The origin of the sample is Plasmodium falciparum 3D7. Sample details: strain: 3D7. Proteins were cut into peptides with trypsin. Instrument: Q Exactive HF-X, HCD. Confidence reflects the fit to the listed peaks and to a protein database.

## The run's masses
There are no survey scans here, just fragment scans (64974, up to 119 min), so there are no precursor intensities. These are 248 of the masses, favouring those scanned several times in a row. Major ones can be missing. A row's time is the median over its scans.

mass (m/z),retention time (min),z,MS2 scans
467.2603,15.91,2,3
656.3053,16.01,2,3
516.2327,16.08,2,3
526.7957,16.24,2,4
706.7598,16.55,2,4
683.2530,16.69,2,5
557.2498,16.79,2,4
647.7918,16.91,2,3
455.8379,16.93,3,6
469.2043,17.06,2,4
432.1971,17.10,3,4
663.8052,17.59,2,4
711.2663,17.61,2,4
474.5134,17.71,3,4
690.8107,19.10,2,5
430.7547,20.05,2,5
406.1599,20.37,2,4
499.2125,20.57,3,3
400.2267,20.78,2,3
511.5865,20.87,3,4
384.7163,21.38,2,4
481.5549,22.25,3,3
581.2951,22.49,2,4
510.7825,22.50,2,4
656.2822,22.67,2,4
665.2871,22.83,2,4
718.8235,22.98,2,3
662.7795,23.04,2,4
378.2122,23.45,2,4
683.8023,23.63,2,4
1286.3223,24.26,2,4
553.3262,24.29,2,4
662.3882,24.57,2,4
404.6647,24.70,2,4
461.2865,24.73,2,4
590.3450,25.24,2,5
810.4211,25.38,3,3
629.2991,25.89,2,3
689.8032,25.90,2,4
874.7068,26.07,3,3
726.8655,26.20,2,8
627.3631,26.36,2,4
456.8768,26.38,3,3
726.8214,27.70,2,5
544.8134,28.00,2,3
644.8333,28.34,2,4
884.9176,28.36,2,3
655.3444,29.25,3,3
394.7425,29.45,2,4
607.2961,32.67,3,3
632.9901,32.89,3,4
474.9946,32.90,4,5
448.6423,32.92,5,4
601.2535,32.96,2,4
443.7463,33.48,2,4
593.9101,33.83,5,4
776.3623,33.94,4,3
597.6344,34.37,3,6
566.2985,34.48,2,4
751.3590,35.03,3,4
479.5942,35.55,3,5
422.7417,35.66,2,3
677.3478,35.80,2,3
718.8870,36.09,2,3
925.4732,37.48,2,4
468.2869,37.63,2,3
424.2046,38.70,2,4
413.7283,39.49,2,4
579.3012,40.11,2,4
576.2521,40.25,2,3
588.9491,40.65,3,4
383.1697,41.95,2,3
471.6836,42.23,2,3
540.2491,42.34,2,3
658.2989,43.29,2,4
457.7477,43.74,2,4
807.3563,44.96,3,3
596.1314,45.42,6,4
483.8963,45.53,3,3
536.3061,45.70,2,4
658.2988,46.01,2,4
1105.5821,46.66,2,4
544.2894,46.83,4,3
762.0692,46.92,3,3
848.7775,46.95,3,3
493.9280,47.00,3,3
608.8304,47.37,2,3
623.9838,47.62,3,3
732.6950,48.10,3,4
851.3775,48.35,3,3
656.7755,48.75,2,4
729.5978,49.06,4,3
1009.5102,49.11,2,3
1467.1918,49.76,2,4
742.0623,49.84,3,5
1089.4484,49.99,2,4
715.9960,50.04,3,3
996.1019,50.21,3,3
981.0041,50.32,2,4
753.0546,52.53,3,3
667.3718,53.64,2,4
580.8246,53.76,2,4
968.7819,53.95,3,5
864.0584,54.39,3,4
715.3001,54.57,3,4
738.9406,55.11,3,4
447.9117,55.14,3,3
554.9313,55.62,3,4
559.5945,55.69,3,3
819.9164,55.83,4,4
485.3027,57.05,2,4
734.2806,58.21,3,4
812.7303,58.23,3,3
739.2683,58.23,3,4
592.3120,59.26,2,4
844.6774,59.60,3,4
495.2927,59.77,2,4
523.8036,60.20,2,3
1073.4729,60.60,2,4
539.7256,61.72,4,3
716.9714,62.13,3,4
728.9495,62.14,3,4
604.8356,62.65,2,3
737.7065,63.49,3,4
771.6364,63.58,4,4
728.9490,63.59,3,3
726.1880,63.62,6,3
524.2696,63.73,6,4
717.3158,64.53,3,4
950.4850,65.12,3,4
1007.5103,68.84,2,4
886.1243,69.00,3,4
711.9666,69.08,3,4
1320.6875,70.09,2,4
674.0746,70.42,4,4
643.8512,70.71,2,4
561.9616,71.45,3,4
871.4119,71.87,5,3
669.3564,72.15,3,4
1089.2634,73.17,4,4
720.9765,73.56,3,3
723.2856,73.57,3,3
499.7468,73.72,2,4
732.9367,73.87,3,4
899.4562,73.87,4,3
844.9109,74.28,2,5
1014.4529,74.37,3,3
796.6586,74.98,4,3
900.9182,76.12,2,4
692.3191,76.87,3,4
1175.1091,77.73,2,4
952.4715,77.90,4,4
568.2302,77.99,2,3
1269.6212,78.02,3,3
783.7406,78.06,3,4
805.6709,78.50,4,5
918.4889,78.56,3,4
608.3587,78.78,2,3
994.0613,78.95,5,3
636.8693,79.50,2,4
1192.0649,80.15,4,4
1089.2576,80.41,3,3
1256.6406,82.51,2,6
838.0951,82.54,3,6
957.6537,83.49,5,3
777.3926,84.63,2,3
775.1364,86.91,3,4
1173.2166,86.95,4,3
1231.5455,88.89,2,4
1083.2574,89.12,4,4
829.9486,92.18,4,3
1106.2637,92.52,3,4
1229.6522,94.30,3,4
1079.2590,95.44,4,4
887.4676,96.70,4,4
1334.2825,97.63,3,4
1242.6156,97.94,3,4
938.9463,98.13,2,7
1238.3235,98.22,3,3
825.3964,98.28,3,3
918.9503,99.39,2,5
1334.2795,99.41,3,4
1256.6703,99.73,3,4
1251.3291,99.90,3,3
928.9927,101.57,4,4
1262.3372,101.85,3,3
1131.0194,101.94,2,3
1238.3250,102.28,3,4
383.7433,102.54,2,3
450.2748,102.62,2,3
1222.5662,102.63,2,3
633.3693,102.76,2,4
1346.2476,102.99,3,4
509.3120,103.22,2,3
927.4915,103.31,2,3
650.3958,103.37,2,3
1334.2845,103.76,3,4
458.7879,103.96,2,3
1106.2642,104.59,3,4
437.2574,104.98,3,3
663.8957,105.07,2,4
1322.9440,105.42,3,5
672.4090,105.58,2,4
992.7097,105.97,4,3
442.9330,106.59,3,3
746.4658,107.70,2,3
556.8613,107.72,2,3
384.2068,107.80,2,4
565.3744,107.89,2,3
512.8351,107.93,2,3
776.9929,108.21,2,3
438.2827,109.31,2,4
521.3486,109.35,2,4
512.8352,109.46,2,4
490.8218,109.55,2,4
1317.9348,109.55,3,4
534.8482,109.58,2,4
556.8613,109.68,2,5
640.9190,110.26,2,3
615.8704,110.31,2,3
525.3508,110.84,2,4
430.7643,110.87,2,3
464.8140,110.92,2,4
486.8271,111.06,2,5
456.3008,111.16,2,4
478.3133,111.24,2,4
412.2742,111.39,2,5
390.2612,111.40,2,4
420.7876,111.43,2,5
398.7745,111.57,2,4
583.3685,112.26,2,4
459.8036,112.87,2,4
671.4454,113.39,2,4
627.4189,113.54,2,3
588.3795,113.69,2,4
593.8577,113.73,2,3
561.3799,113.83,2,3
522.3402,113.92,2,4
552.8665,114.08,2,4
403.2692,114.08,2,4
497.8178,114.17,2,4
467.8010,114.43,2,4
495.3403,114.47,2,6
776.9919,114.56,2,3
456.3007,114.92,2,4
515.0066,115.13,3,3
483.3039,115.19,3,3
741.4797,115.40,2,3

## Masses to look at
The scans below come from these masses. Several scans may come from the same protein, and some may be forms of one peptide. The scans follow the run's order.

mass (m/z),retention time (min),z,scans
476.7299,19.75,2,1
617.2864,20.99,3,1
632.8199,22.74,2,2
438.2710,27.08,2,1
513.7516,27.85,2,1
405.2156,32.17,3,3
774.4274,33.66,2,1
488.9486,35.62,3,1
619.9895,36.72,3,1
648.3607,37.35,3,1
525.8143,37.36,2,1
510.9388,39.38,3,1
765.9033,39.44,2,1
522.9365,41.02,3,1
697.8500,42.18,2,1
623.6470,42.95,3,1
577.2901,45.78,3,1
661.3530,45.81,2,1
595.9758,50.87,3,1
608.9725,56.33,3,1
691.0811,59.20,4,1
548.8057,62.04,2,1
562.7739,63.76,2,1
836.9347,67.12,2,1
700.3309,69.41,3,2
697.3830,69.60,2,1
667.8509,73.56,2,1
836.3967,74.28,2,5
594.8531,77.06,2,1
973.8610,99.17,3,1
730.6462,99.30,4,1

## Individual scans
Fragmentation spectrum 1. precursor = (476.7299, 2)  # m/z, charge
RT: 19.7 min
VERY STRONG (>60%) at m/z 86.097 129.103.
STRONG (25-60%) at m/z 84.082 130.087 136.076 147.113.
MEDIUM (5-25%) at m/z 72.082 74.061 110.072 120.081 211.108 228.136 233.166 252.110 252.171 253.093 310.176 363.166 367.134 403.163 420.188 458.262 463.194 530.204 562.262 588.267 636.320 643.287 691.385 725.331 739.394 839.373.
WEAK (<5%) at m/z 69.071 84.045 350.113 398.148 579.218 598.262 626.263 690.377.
Sequence: INHDYYK
Match confidence: 99%
Other candidates: none found
Protein: Large ribosomal subunit protein uL4 (PF3D7_0507100, Q8I431)
Fragment ions:
86.097,imm. L/I
129.103,y1-H2O
147.113,y1
84.082,imm. K-NH3
130.087,y1-NH3
136.076,imm. Y
110.072,imm. H
420.188,y6 2+
725.331,y5
363.166,y5 2+
253.093,internal HD
310.176,y2
839.373,y6
588.267,y4
463.194,b4-NH3
252.110,internal NH
211.108,b2-NH3
228.136,b2
643.287,b5
530.204,internal NHDY
626.263,b5-NH3
579.218,internal HDYY

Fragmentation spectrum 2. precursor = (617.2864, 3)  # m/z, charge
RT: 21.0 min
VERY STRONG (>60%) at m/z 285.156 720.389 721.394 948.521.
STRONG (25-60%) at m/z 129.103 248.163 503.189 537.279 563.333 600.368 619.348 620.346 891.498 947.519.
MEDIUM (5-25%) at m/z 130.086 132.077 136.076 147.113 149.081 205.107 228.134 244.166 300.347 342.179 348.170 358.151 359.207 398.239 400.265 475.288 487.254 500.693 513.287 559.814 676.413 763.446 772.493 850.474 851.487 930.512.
Sequence: YGHHSTSDDSSLYRPK
Match confidence: 99%
Other candidates: none found
Protein: 2-oxoisovalerate dehydrogenase subunit alpha (PF3D7_1312600, Q8IEJ6)
Fragment ions:
563.333,y4
129.103,y1-H2O
763.446,y6
676.413,y5
136.076,imm. Y
500.693,b9 2+
147.113,y1
244.166,y2
130.086,y1-NH3
400.265,y3
850.474,y7
358.151,b3

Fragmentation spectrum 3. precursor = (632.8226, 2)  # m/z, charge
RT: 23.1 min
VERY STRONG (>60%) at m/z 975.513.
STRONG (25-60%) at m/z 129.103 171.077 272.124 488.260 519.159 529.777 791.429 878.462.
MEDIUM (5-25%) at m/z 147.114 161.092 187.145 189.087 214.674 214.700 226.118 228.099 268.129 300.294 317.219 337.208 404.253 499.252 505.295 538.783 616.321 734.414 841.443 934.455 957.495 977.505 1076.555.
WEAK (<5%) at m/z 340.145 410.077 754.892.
Sequence: TSTPSGTQTSGLK
Match confidence: 99%
Other candidates: none found
Protein: Rhoptry-associated protein 1 (PF3D7_1410400, Q8ILZ1)
Fragment ions:
975.513,y10
129.103,y1-H2O
488.260,y10 2+
878.462,y9
171.077,b2-H2O
272.124,b3-H2O
791.429,y8
529.777,y11-H2O 2+
189.087,b2
147.114,y1
161.092,a2
538.783,y11 2+
957.495,y10-H2O
734.414,y7
505.295,y5
317.219,y3
1076.555,y11
404.253,y4

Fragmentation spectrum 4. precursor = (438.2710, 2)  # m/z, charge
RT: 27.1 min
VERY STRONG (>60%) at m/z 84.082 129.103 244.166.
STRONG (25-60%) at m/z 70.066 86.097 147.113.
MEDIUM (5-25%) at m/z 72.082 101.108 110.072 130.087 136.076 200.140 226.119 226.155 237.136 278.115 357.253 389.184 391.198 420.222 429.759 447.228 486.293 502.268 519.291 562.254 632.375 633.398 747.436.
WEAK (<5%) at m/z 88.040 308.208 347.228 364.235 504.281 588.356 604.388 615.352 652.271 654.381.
Sequence: KNYILPK
Match confidence: 99%
Other candidates: none found
Protein: Large ribosomal subunit protein uL4 (PF3D7_0507100, Q8I431)
Fragment ions:
84.082,imm. K-NH3
129.103,y1-H2O
244.166,y2
70.066,imm. P
86.097,imm. L/I
147.113,y1
391.198,internal NYI
226.155,y2-H2O
130.087,y1-NH3
136.076,imm. Y
502.268,b4-NH3
747.436,y6
519.291,b4
278.115,internal NY
357.253,y3
101.108,a1
226.119,b2-NH3
632.375,b5
429.759,p-NH3 2+
633.398,y5
389.184,b3-NH3
615.352,b5-NH3
504.281,internal NYIL

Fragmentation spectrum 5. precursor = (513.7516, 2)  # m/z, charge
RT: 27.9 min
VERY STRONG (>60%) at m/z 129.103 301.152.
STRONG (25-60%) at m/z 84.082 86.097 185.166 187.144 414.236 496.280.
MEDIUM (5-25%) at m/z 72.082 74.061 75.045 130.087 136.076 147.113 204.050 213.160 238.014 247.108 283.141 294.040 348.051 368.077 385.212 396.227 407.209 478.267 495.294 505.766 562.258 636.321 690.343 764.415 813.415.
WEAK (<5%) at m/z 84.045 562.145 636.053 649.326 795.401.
Sequence: unassigned

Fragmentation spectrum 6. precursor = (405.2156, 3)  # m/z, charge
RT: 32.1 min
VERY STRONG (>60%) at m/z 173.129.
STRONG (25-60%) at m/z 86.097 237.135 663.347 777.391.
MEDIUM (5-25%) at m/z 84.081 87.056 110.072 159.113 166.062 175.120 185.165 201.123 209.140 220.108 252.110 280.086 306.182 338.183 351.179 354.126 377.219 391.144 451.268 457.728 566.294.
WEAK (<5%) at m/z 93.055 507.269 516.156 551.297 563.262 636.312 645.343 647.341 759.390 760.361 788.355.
Sequence: SIVHNPDIYR
Match confidence: 99%
Other candidates: none found
Protein: Large ribosomal subunit protein uL4 (PF3D7_0507100, Q8I431)
Fragment ions:
173.129,a2
86.097,imm. L/I
237.135,internal VH
663.347,y5
777.391,y6
110.072,imm. H
451.268,y3
351.179,internal VHN
175.120,y1
252.110,internal HN
457.728,y7 2+
201.123,b2
338.183,y2
566.294,y4
209.140,internal VH-CO
87.056,imm. N
760.361,y6-NH3
551.297,b5
645.343,y5-H2O

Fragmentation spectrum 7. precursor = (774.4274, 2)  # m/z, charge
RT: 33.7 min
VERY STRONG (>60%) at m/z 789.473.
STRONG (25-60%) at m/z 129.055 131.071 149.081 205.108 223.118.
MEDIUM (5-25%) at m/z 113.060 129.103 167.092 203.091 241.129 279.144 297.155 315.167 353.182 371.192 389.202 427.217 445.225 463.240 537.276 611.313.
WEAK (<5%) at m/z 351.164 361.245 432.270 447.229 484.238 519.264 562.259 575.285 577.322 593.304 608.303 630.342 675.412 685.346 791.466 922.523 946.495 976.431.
Sequence: unassigned

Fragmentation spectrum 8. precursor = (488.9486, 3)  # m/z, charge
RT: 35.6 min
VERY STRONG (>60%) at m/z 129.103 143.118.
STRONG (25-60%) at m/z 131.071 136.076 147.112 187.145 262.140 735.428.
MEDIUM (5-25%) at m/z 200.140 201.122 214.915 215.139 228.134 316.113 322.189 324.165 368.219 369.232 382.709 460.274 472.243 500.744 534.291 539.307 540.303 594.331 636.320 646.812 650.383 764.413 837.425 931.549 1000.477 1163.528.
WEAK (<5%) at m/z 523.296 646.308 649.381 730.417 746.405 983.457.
Sequence: YKEIPVPVHVQR
Match confidence: 45%
Other candidates: none found
Protein: Inner membrane complex protein 1e, putative (PF3D7_0304100, O97229), if the peptide is right
Fragment ions:
136.076,imm. Y
735.428,y6
368.219,y6 2+
539.307,y4
931.549,y8
534.291,b4
523.296,b9-H2O 2+
730.417,b6

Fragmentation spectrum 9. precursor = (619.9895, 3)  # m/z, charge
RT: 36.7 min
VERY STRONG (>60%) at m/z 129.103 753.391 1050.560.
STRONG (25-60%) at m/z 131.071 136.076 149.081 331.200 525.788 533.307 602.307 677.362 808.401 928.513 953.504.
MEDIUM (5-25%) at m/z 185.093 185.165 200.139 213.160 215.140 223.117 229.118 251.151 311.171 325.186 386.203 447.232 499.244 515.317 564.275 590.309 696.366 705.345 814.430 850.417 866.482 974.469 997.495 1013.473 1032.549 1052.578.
Sequence: YKGTNLMPSIGYGSNKK
Match confidence: 99%
Other candidates: none found
Protein: 60S ribosomal protein L32 (PF3D7_0903900, Q8I3B0)
Fragment ions:
129.103,y1-H2O
1050.560,y10
753.391,y7
136.076,imm. Y
677.362,b6
808.401,b7
533.307,y5
525.788,y10 2+
953.504,y9
866.482,y8
185.093,internal PS
696.366,y6
386.203,internal GTNL
974.469,b9-H2O
564.275,b5
1032.549,y10-H2O

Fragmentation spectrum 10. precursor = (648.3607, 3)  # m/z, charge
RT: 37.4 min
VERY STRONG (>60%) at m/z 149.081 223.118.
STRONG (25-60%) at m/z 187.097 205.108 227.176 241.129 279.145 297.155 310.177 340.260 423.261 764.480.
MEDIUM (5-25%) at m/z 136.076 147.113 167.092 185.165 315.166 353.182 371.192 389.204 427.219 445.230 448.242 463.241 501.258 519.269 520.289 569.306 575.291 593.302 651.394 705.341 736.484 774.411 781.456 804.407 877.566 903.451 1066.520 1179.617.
Sequence: IRNGPLIIYENDNGVKK
Match confidence: 90%
Other candidates: none found
Protein: Large ribosomal subunit protein uL4 (PF3D7_0507100, Q8I431)
Fragment ions:
764.480,b7
651.394,b6
136.076,imm. Y
1066.520,y9
147.113,y1
877.566,b8
903.451,y8
736.484,a7
774.411,y7
1179.617,y10

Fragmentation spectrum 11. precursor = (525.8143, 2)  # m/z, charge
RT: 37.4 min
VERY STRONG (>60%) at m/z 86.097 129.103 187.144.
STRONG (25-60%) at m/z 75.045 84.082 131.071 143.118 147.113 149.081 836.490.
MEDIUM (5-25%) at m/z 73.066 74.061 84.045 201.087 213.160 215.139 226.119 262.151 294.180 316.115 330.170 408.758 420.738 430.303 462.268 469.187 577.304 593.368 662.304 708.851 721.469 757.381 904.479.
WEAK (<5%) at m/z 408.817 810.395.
Sequence: TLDKYGLIK
Match confidence: 99%
Other candidates: none found
Protein: 60S ribosomal protein L23 (PF3D7_1323400, Q8IE82)
Fragment ions:
86.097,imm. L/I
129.103,y1-H2O
187.144,a2
84.082,imm. K-NH3
147.113,y1
836.490,y7
74.061,a1
215.139,b2
330.170,b3
430.303,y4
721.469,y6
593.368,y5

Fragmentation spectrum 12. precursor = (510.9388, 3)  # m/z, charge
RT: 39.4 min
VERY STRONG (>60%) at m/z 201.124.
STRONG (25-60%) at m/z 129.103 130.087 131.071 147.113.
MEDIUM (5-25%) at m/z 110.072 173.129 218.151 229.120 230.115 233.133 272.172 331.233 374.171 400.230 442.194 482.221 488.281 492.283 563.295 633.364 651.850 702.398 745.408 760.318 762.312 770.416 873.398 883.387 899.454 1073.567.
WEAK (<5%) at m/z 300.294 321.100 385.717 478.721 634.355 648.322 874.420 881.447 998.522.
Sequence: DLTQENKEELLAK
Match confidence: 99%
Other candidates: none found
Protein: Succinate--CoA ligase [ADP-forming] subunit beta, mitochondrial (PF3D7_1431600, Q8ILE9)
Fragment ions:
201.124,a2
129.103,y1-H2O
147.113,y1
130.087,y1-NH3
651.850,y11 2+
218.151,y2
229.120,b2
230.115,internal TQ
1073.567,y9
702.398,y6
331.233,y3
648.322,b11-H2O 2+

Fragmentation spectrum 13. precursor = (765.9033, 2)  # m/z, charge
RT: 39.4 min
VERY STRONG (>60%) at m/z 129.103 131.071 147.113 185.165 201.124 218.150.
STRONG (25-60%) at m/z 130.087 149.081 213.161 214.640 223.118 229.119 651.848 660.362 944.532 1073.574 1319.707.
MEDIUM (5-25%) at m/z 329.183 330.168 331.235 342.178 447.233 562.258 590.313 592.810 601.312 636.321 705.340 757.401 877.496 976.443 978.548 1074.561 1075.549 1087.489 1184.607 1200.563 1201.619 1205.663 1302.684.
Same neutral mass as scan 12, in a different charge state and at about the same time. Recurring here: scan 12's b2, y1, y2, y3, y9 and y11 2+.
Sequence: DLTQENKEELLAK
Match confidence: 99%
Other candidates: none found
Protein: Succinate--CoA ligase [ADP-forming] subunit beta, mitochondrial (PF3D7_1431600, Q8ILE9)
Fragment ions:
129.103,y1-H2O
201.124,a2
218.150,y2
147.113,y1
651.848,y11 2+
130.087,y1-NH3
229.119,b2
1073.574,y9
944.532,y8
1087.489,b9
331.235,y3
1201.619,y10
1200.563,b10
757.401,p-NH3 2+
1302.684,y11
330.168,b3
592.810,y10-NH3 2+
1184.607,y10-NH3

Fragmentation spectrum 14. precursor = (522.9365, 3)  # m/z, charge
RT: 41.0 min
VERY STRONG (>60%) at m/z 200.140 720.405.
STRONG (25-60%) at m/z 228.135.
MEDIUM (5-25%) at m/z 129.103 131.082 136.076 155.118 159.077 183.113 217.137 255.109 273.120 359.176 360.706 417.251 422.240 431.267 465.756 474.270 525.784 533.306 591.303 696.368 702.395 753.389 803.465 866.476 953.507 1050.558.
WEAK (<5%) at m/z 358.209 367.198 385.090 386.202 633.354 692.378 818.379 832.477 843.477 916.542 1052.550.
Compared with scan 9, the neutral mass is about 291.16 Da lighter. Recurring here: scan 9's y5, y6, y7, y8, y9, y10 and y10 2+. Moved by the same mass: that scan's b5 to 273.120 (b3 here), b6 to 386.202 (b4 here).
Sequence: GTNLMPSIGYGSNKK
Match confidence: 99%
Other candidates: none found
Protein: 60S ribosomal protein L32 (PF3D7_0903900, Q8I3B0)
Fragment ions:
525.784,y10 2+
753.389,y7
136.076,imm. Y
1050.558,y10
131.082,a2
129.103,y1-H2O
159.077,b2
953.507,y9
533.306,y5
866.476,y8
591.303,y11 2+
359.176,internal NLM
273.120,b3
696.368,y6
255.109,b3-H2O
358.209,a4
386.202,b4

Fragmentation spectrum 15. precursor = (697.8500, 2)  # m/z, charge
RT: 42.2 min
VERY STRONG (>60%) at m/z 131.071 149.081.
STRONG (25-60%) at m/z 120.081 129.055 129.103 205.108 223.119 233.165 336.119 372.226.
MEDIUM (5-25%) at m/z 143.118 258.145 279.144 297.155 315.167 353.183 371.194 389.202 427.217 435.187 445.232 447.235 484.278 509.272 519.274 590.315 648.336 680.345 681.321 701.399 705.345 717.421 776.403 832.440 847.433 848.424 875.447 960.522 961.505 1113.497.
Sequence: unidentified

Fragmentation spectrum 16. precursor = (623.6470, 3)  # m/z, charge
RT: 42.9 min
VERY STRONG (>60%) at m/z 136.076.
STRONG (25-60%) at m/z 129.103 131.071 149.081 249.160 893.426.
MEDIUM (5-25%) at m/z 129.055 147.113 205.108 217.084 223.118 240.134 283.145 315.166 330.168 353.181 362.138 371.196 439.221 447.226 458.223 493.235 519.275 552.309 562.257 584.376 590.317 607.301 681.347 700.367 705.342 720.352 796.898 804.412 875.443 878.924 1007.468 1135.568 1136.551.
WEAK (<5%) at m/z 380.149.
Sequence: IYSEIQKNPDELYEK
Match confidence: 99%
Other candidates: none found
Protein: Rhoptry-associated protein 1 (PF3D7_1410400, Q8ILZ1)
Fragment ions:
136.076,imm. Y
249.160,a2
129.103,y1-H2O
893.426,y7
147.113,y1
1007.468,y8
796.898,y13 2+
217.084,internal SE
1135.568,y9
439.221,y3
681.347,y5
353.181,internal EIQ-H2O
371.196,internal EIQ
552.309,y4
330.168,internal SEI
362.138,internal YSE-H2O
493.235,b4
380.149,internal YSE

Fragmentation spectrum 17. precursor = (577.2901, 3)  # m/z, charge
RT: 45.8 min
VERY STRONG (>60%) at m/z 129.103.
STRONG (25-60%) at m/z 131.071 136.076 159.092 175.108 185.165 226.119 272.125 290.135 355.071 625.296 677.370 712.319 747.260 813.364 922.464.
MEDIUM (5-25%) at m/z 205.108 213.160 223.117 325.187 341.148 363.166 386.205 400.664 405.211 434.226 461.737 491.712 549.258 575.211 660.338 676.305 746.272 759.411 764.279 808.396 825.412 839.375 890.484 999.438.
Compared with scan 9, this peptide measures about 128.10 Da lighter. Shared peaks include scan 9's b6. Shifted by that mass, divided by the ion's charge: scan 9's y5 to 405.211 (y4 here), y7 to 625.296 (y6 here), y9 to 825.412 (y8 here), y10 to 922.464 (y9 here), y10 2+ to 461.737 (y9 2+ here).
Sequence: YKGTNLMPSIGYGSNK
Match confidence: 90%
Other candidates: none found
Protein: 60S ribosomal protein L32 (PF3D7_0903900, Q8I3B0)
Fragment ions:
129.103,y1-H2O
136.076,imm. Y
922.464,y9
625.296,y6
677.370,b6
825.412,y8
461.737,y9 2+
405.211,y4
660.338,b6-NH3
386.205,internal GTNL

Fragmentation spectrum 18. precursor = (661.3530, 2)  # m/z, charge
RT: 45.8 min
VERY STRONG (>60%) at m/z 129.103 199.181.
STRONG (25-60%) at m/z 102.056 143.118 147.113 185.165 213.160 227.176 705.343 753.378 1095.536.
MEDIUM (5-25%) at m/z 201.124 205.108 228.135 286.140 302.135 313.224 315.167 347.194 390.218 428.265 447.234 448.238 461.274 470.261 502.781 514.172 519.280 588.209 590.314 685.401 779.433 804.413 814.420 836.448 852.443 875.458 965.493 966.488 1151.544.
Sequence: LIENVYEQSVK
Match confidence: 99%
Other candidates: none found
Protein: Ribosome-recycling factor (PF3D7_0420400, Q8IFQ7)
Fragment ions:
199.181,a2
129.103,y1-H2O
102.056,imm. E
147.113,y1
1095.536,y9
753.378,y6
227.176,b2
590.314,y5
966.488,y8
852.443,y7
461.274,y4
470.261,b4
315.167,internal QSV

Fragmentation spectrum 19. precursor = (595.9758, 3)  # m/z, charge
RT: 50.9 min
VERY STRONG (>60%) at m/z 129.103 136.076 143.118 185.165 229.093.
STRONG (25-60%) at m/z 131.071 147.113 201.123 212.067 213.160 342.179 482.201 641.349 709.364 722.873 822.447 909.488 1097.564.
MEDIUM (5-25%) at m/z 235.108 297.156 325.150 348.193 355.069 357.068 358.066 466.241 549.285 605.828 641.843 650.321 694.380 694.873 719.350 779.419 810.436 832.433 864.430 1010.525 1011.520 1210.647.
Sequence: NNLYAISTSIKDQYR
Match confidence: 99%
Other candidates: none found
Protein: 2-oxoisovalerate dehydrogenase subunit alpha (PF3D7_1312600, Q8IEJ6)
Fragment ions:
136.076,imm. Y
229.093,b2
1097.564,y9
909.488,y7
201.123,internal IS
212.067,b2-NH3
342.179,b3
641.349,y11 2+
709.364,y5
722.873,y12 2+
822.447,y6
549.285,y9 2+
779.419,y13 2+
235.108,internal YA
348.193,internal LYA
605.828,y10 2+
325.150,b3-NH3
466.241,y3
1011.520,y8 isotope
1010.525,y8
1210.647,y10

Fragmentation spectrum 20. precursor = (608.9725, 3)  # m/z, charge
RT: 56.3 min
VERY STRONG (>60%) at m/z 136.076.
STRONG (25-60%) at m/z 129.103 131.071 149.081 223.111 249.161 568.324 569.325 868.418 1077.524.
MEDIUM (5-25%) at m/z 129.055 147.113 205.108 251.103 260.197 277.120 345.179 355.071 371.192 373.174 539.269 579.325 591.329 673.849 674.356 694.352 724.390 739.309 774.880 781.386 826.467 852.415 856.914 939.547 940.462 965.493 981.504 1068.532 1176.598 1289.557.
Sequence: IYSDGLVHSEFSTELK
Match confidence: 99%
Other candidates: none found
Protein: 2-oxoisovalerate dehydrogenase subunit alpha (PF3D7_1312600, Q8IEJ6)
Fragment ions:
136.076,imm. Y
249.161,a2
129.103,y1-H2O
1077.524,y9
260.197,y2
940.462,y8
147.113,y1
774.880,y14 2+
373.174,internal SDGL
539.269,y9 2+
1176.598,y10
674.356,y12 2+ isotope
673.849,y12 2+
724.390,y6

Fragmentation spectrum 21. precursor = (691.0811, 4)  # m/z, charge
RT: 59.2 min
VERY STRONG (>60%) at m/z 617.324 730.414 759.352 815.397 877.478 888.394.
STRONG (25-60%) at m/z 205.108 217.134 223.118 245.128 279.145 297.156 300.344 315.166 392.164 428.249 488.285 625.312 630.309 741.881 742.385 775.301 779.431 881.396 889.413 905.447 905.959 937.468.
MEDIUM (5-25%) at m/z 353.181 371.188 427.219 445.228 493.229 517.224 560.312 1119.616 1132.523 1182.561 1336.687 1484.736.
Sequence: IGKESDEEPFM(+15.99)FSENKFLENQVK
Match confidence: 99%
Other candidates: none found
Protein: Rhoptry-associated protein 1 (PF3D7_1410400, Q8ILZ1)
Fragment ions:
888.394,b8
877.478,y7
730.414,y6
617.324,y5
759.352,b7
815.397,y13 2+
217.134,internal PF-CO
742.385,y12 2+ isotope
741.881,y12 2+
488.285,y4
297.156,internal GKE-H2O
937.468,y15 2+
245.128,internal PF
315.166,internal GKE
630.309,b6
625.312,y15 3+
428.249,b4
392.164,internal PFM(+15.99)
1119.616,y9
1132.523,b10
493.229,b9 2+
560.312,y9 2+

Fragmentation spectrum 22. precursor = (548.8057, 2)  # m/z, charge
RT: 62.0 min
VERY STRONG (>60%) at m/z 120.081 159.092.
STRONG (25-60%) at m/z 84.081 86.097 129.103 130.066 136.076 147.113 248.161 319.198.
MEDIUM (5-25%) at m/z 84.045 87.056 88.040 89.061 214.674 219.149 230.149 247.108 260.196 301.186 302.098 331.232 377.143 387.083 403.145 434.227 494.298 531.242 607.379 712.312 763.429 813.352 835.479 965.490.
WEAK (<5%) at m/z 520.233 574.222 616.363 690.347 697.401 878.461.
Sequence: FNDIIYAIK
Match confidence: 99%
Other candidates: none found
Protein: Ubiquitin-like protein, putative (PF3D7_1132000, Q8II45)
Fragment ions:
120.081,imm. F
86.097,imm. L/I
136.076,imm. Y
129.103,y1-H2O
147.113,y1
84.081,imm. K-NH3
87.056,imm. N
88.040,imm. D
260.196,y2
607.379,y5
494.298,y4
377.143,b3
331.232,y3

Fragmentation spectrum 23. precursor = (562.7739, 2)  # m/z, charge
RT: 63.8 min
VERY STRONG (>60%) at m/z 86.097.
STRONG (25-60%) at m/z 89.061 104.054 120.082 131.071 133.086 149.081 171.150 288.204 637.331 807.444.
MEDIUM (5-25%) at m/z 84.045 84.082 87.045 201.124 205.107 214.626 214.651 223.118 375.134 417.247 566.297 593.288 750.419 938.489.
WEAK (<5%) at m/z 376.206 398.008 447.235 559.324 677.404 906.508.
Sequence: DAMGIAYDLR
Match confidence: 99%
Other candidates: none found
Protein: Uncharacterized protein (PF3D7_0828300, Q8IBB4)
Fragment ions:
86.097,imm. L/I
104.054,imm. M
807.444,y7
288.204,y2
637.331,y5
375.134,b4
566.297,y4
750.419,y6
938.489,y8

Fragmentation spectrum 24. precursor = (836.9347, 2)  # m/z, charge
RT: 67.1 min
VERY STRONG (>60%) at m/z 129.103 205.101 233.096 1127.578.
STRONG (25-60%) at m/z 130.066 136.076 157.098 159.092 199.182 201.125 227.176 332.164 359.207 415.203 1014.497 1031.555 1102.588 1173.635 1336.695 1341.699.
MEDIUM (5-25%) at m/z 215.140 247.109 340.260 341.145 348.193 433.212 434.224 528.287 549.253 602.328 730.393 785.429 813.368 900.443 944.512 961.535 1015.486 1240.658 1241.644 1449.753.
Sequence: TMVTIINDYFEAKK
Match confidence: 99%
Other candidates: none found
Protein: Rhoptry-associated protein 1 (PF3D7_1410400, Q8ILZ1)
Fragment ions:
233.096,b2
129.103,y1-H2O
205.101,a2
1127.578,y9
1014.497,y8
227.176,internal II
415.203,b4-H2O
1341.699,y11
136.076,imm. Y
199.182,internal II-CO
201.125,internal VT
332.164,b3
1240.658,y10
433.212,b4
528.287,b5-H2O
215.140,internal TI
785.429,y6
900.443,y7

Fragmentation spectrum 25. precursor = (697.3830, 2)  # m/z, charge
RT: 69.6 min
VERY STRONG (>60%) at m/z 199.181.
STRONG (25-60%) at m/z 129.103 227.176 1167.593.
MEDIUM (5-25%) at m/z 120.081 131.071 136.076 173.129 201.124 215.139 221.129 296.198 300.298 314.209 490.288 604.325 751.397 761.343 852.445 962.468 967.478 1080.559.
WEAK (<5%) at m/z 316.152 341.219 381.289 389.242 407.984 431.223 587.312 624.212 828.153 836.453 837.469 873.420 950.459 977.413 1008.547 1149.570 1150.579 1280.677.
Sequence: IISLDTFNTIEK
Match confidence: 99%
Other candidates: none found
Protein: Eukaryotic translation initiation factor 4E, putative (PF3D7_0111800, B9ZSJ0)
Fragment ions:
199.181,a2
1167.593,y10
227.176,b2
129.103,y1-H2O
120.081,imm. F
967.478,y8
173.129,internal IS-CO
201.124,internal IS
296.198,b3-H2O
314.209,b3
852.445,y7
604.325,y5
215.139,internal TI
490.288,y4
751.397,y6
1080.559,y9
1150.579,y10-NH3
1280.677,y11
316.152,internal SLD
389.242,y3
950.459,y8-NH3
1149.570,y10-H2O
587.312,y5-NH3

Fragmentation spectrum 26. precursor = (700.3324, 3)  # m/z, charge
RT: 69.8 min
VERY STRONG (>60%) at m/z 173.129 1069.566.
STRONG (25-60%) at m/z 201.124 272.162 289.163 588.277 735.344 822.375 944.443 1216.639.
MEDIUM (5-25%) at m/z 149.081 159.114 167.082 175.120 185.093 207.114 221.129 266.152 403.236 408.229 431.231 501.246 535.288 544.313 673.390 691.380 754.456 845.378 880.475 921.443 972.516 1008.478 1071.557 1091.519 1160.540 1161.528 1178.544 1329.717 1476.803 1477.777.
Sequence: SFIGHTSDVFSVSFSPDNR
Match confidence: 98%
Other candidates: none found
Protein: Receptor for activated c kinase (PF3D7_0826700, Q8IBA0)
Fragment ions:
822.375,y7
588.277,y5
289.163,y2
735.344,y6
944.443,b9
501.246,y4
207.114,a2
1160.540,b11-H2O
845.378,b8
175.120,y1
1091.519,b10
921.443,y8
1008.478,y9
1178.544,b11

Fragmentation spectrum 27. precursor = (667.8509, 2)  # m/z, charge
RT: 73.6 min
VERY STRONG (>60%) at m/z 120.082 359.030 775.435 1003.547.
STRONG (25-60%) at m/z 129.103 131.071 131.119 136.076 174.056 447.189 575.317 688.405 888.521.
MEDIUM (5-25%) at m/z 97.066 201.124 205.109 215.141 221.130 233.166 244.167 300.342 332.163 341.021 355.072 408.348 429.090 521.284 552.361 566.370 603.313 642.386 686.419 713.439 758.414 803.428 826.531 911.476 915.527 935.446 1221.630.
Sequence: LW(+31.99)DLSLGETIR
Match confidence: 90%
Other candidates: none found
Protein: Receptor for activated c kinase (PF3D7_0826700, Q8IBA0)
Fragment ions:
775.435,y7
1003.547,y9
447.189,b3
575.317,y5
688.405,y6
888.521,y8
332.163,b2
758.414,y7-NH3
1221.630,y10

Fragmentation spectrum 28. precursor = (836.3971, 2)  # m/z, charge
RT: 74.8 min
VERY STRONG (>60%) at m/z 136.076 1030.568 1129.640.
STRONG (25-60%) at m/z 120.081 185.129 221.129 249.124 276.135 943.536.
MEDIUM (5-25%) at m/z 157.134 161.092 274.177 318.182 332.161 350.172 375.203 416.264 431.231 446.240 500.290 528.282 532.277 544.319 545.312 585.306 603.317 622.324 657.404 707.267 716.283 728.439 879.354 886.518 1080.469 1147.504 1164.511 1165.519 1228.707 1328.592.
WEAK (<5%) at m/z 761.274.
Sequence: unassigned

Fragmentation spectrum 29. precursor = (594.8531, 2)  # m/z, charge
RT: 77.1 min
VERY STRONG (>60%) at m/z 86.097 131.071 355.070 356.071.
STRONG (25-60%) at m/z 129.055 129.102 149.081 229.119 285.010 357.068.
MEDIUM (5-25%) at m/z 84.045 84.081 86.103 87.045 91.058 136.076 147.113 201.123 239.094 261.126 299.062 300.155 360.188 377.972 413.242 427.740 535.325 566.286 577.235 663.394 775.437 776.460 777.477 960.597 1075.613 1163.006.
Sequence: IDAIIQFLQK
Match confidence: 99%
Other candidates: none found
Protein: Uncharacterized protein (PF3D7_1413700, Q8ILV8)
Fragment ions:
86.097,imm. L/I
129.102,y1-H2O
229.119,b2
300.155,b3
84.081,imm. K-NH3
201.123,a2
147.113,y1
776.460,y6
535.325,y4
1075.613,y9
663.394,y5
960.597,y8
413.242,b4
84.045,imm. Q-NH3

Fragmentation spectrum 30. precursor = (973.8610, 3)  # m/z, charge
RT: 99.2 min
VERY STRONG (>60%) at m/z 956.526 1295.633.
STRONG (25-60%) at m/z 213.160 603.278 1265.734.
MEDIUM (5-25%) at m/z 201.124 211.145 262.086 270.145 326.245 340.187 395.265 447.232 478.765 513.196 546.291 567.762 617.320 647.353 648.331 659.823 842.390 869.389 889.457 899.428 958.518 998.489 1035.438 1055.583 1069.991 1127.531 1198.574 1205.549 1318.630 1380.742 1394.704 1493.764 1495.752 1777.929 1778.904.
Sequence: VLLSISSLLTDPNADDPLVPEIAHVYK
Match confidence: 90%
Other candidates: none found
Protein: Ubiquitin-conjugating enzyme E2 (PF3D7_1203900, Q8I607)
Fragment ions:
956.526,y8
213.160,b2
1265.734,y11
395.265,b4-H2O
513.196,internal PNADD
647.353,internal PEIAHV
1777.929,y16
340.187,internal PEI
1055.583,y9
889.457,y16 2+
326.245,b3
1380.742,y12
1495.752,y13
478.765,y8 2+

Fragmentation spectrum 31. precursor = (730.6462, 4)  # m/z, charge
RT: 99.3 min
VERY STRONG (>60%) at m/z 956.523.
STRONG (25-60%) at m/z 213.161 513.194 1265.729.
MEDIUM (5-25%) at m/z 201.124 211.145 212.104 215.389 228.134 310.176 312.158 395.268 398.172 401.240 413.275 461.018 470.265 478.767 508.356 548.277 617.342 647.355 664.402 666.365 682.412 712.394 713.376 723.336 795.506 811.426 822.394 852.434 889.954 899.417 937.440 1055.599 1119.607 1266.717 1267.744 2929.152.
Same neutral mass as scan 30, in a different charge state and at about the same time. Recurring here: that scan's b2, y8, y8 2+, y9 and y11.
Sequence: VLLSISSLLTDPNADDPLVPEIAHVYK
Match confidence: 90%
Other candidates: none found
Protein: Ubiquitin-conjugating enzyme E2 (PF3D7_1203900, Q8I607)
Fragment ions:
956.523,y8
513.194,internal PNADD
213.161,b2
1265.729,y11
401.240,internal LSIS
478.767,y8 2+
647.355,internal PEIAHV
212.104,internal PN
211.145,internal PL
395.268,b4-H2O
201.124,internal LS
795.506,b8-H2O
1055.599,y9
617.342,y5
413.275,b4
310.176,y2
508.356,b5-H2O
682.412,b7-H2O

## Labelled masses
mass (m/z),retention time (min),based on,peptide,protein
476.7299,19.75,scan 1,INHDYYK,Large ribosomal subunit protein uL4 (Q8I431)
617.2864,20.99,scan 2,YGHHSTSDDSSLYRPK,2-oxoisovalerate dehydrogenase subunit alpha (Q8IEJ6)
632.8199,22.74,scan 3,TSTPSGTQTSGLK,Rhoptry-associated protein 1 (Q8ILZ1)
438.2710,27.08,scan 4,KNYILPK,Large ribosomal subunit protein uL4 (Q8I431)
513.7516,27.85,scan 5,unassigned,-
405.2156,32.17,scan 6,SIVHNPDIYR,Large ribosomal subunit protein uL4 (Q8I431)
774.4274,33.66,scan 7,unassigned,-
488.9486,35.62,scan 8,YKEIPVPVHVQR (only a guess),"Inner membrane complex protein 1e, putative (O97229), if the peptide is right"
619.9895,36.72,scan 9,YKGTNLMPSIGYGSNKK,60S ribosomal protein L32 (Q8I3B0)
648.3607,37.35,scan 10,IRNGPLIIYENDNGVKK,Large ribosomal subunit protein uL4 (Q8I431)
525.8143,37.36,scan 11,TLDKYGLIK,60S ribosomal protein L23 (Q8IE82)
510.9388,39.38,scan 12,DLTQENKEELLAK,"Succinate--CoA ligase [ADP-forming] subunit beta, mitochondrial (Q8ILE9)"
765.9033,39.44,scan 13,DLTQENKEELLAK,"Succinate--CoA ligase [ADP-forming] subunit beta, mitochondrial (Q8ILE9)"
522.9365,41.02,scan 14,GTNLMPSIGYGSNKK,60S ribosomal protein L32 (Q8I3B0)
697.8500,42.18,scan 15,unassigned,-
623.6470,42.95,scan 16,IYSEIQKNPDELYEK,Rhoptry-associated protein 1 (Q8ILZ1)
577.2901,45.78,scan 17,YKGTNLMPSIGYGSNK,60S ribosomal protein L32 (Q8I3B0)
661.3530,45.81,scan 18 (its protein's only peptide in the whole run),LIENVYEQSVK,Ribosome-recycling factor (Q8IFQ7) (rests on one peptide)
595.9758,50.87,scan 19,NNLYAISTSIKDQYR,2-oxoisovalerate dehydrogenase subunit alpha (Q8IEJ6)
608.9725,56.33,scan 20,IYSDGLVHSEFSTELK,2-oxoisovalerate dehydrogenase subunit alpha (Q8IEJ6)
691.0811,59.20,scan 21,IGKESDEEPFM(+15.99)FSENKFLENQVK,Rhoptry-associated protein 1 (Q8ILZ1)
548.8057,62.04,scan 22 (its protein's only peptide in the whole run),FNDIIYAIK,"Ubiquitin-like protein, putative (Q8II45) (rests on one peptide)"
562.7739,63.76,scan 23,DAMGIAYDLR,Uncharacterized protein (Q8IBB4)
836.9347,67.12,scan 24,TMVTIINDYFEAKK,Rhoptry-associated protein 1 (Q8ILZ1)
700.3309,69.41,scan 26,SFIGHTSDVFSVSFSPDNR,Receptor for activated c kinase (Q8IBA0)
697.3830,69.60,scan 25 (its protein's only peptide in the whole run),IISLDTFNTIEK,"Eukaryotic translation initiation factor 4E, putative (B9ZSJ0) (rests on one peptide)"
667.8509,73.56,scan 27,LW(+31.99)DLSLGETIR,Receptor for activated c kinase (Q8IBA0)
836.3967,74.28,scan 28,unassigned,-
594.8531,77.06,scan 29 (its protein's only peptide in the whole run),IDAIIQFLQK,Uncharacterized protein (Q8ILV8) (rests on one peptide)
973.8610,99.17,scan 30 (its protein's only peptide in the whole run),VLLSISSLLTDPNADDPLVPEIAHVYK,Ubiquitin-conjugating enzyme E2 (Q8I607) (rests on one peptide)
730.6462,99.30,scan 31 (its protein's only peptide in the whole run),VLLSISSLLTDPNADDPLVPEIAHVYK,Ubiquitin-conjugating enzyme E2 (Q8I607) (rests on one peptide)

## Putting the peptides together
- Scans 1, 4, 6 and 10: 4 peptides of Large ribosomal subunit protein uL4 (PF3D7_0507100, Q8I431). These scans cover residues 203-219, 275-291 and 371-377 of its 411 residues.
- Scans 2, 19 and 20: 3 peptides of 2-oxoisovalerate dehydrogenase subunit alpha (PF3D7_1312600, Q8IEJ6). These scans cover residues 36-51, 248-262 and 315-330 of its 429 residues.
- Scans 3, 16, 21 and 24: 4 peptides of Rhoptry-associated protein 1 (PF3D7_1410400, Q8ILZ1). These scans cover residues 131-143, 265-287, 548-562 and 689-702 of its 782 residues.
- Scans 9, 14 and 17: 3 peptides of 60S ribosomal protein L32 (PF3D7_0903900, Q8I3B0). These scans cover residues 46-62 of its 131 residues.
- Scans 26 and 27: 2 peptides of Receptor for activated c kinase (PF3D7_0826700, Q8IBA0). These scans cover residues 98-127 of its 323 residues.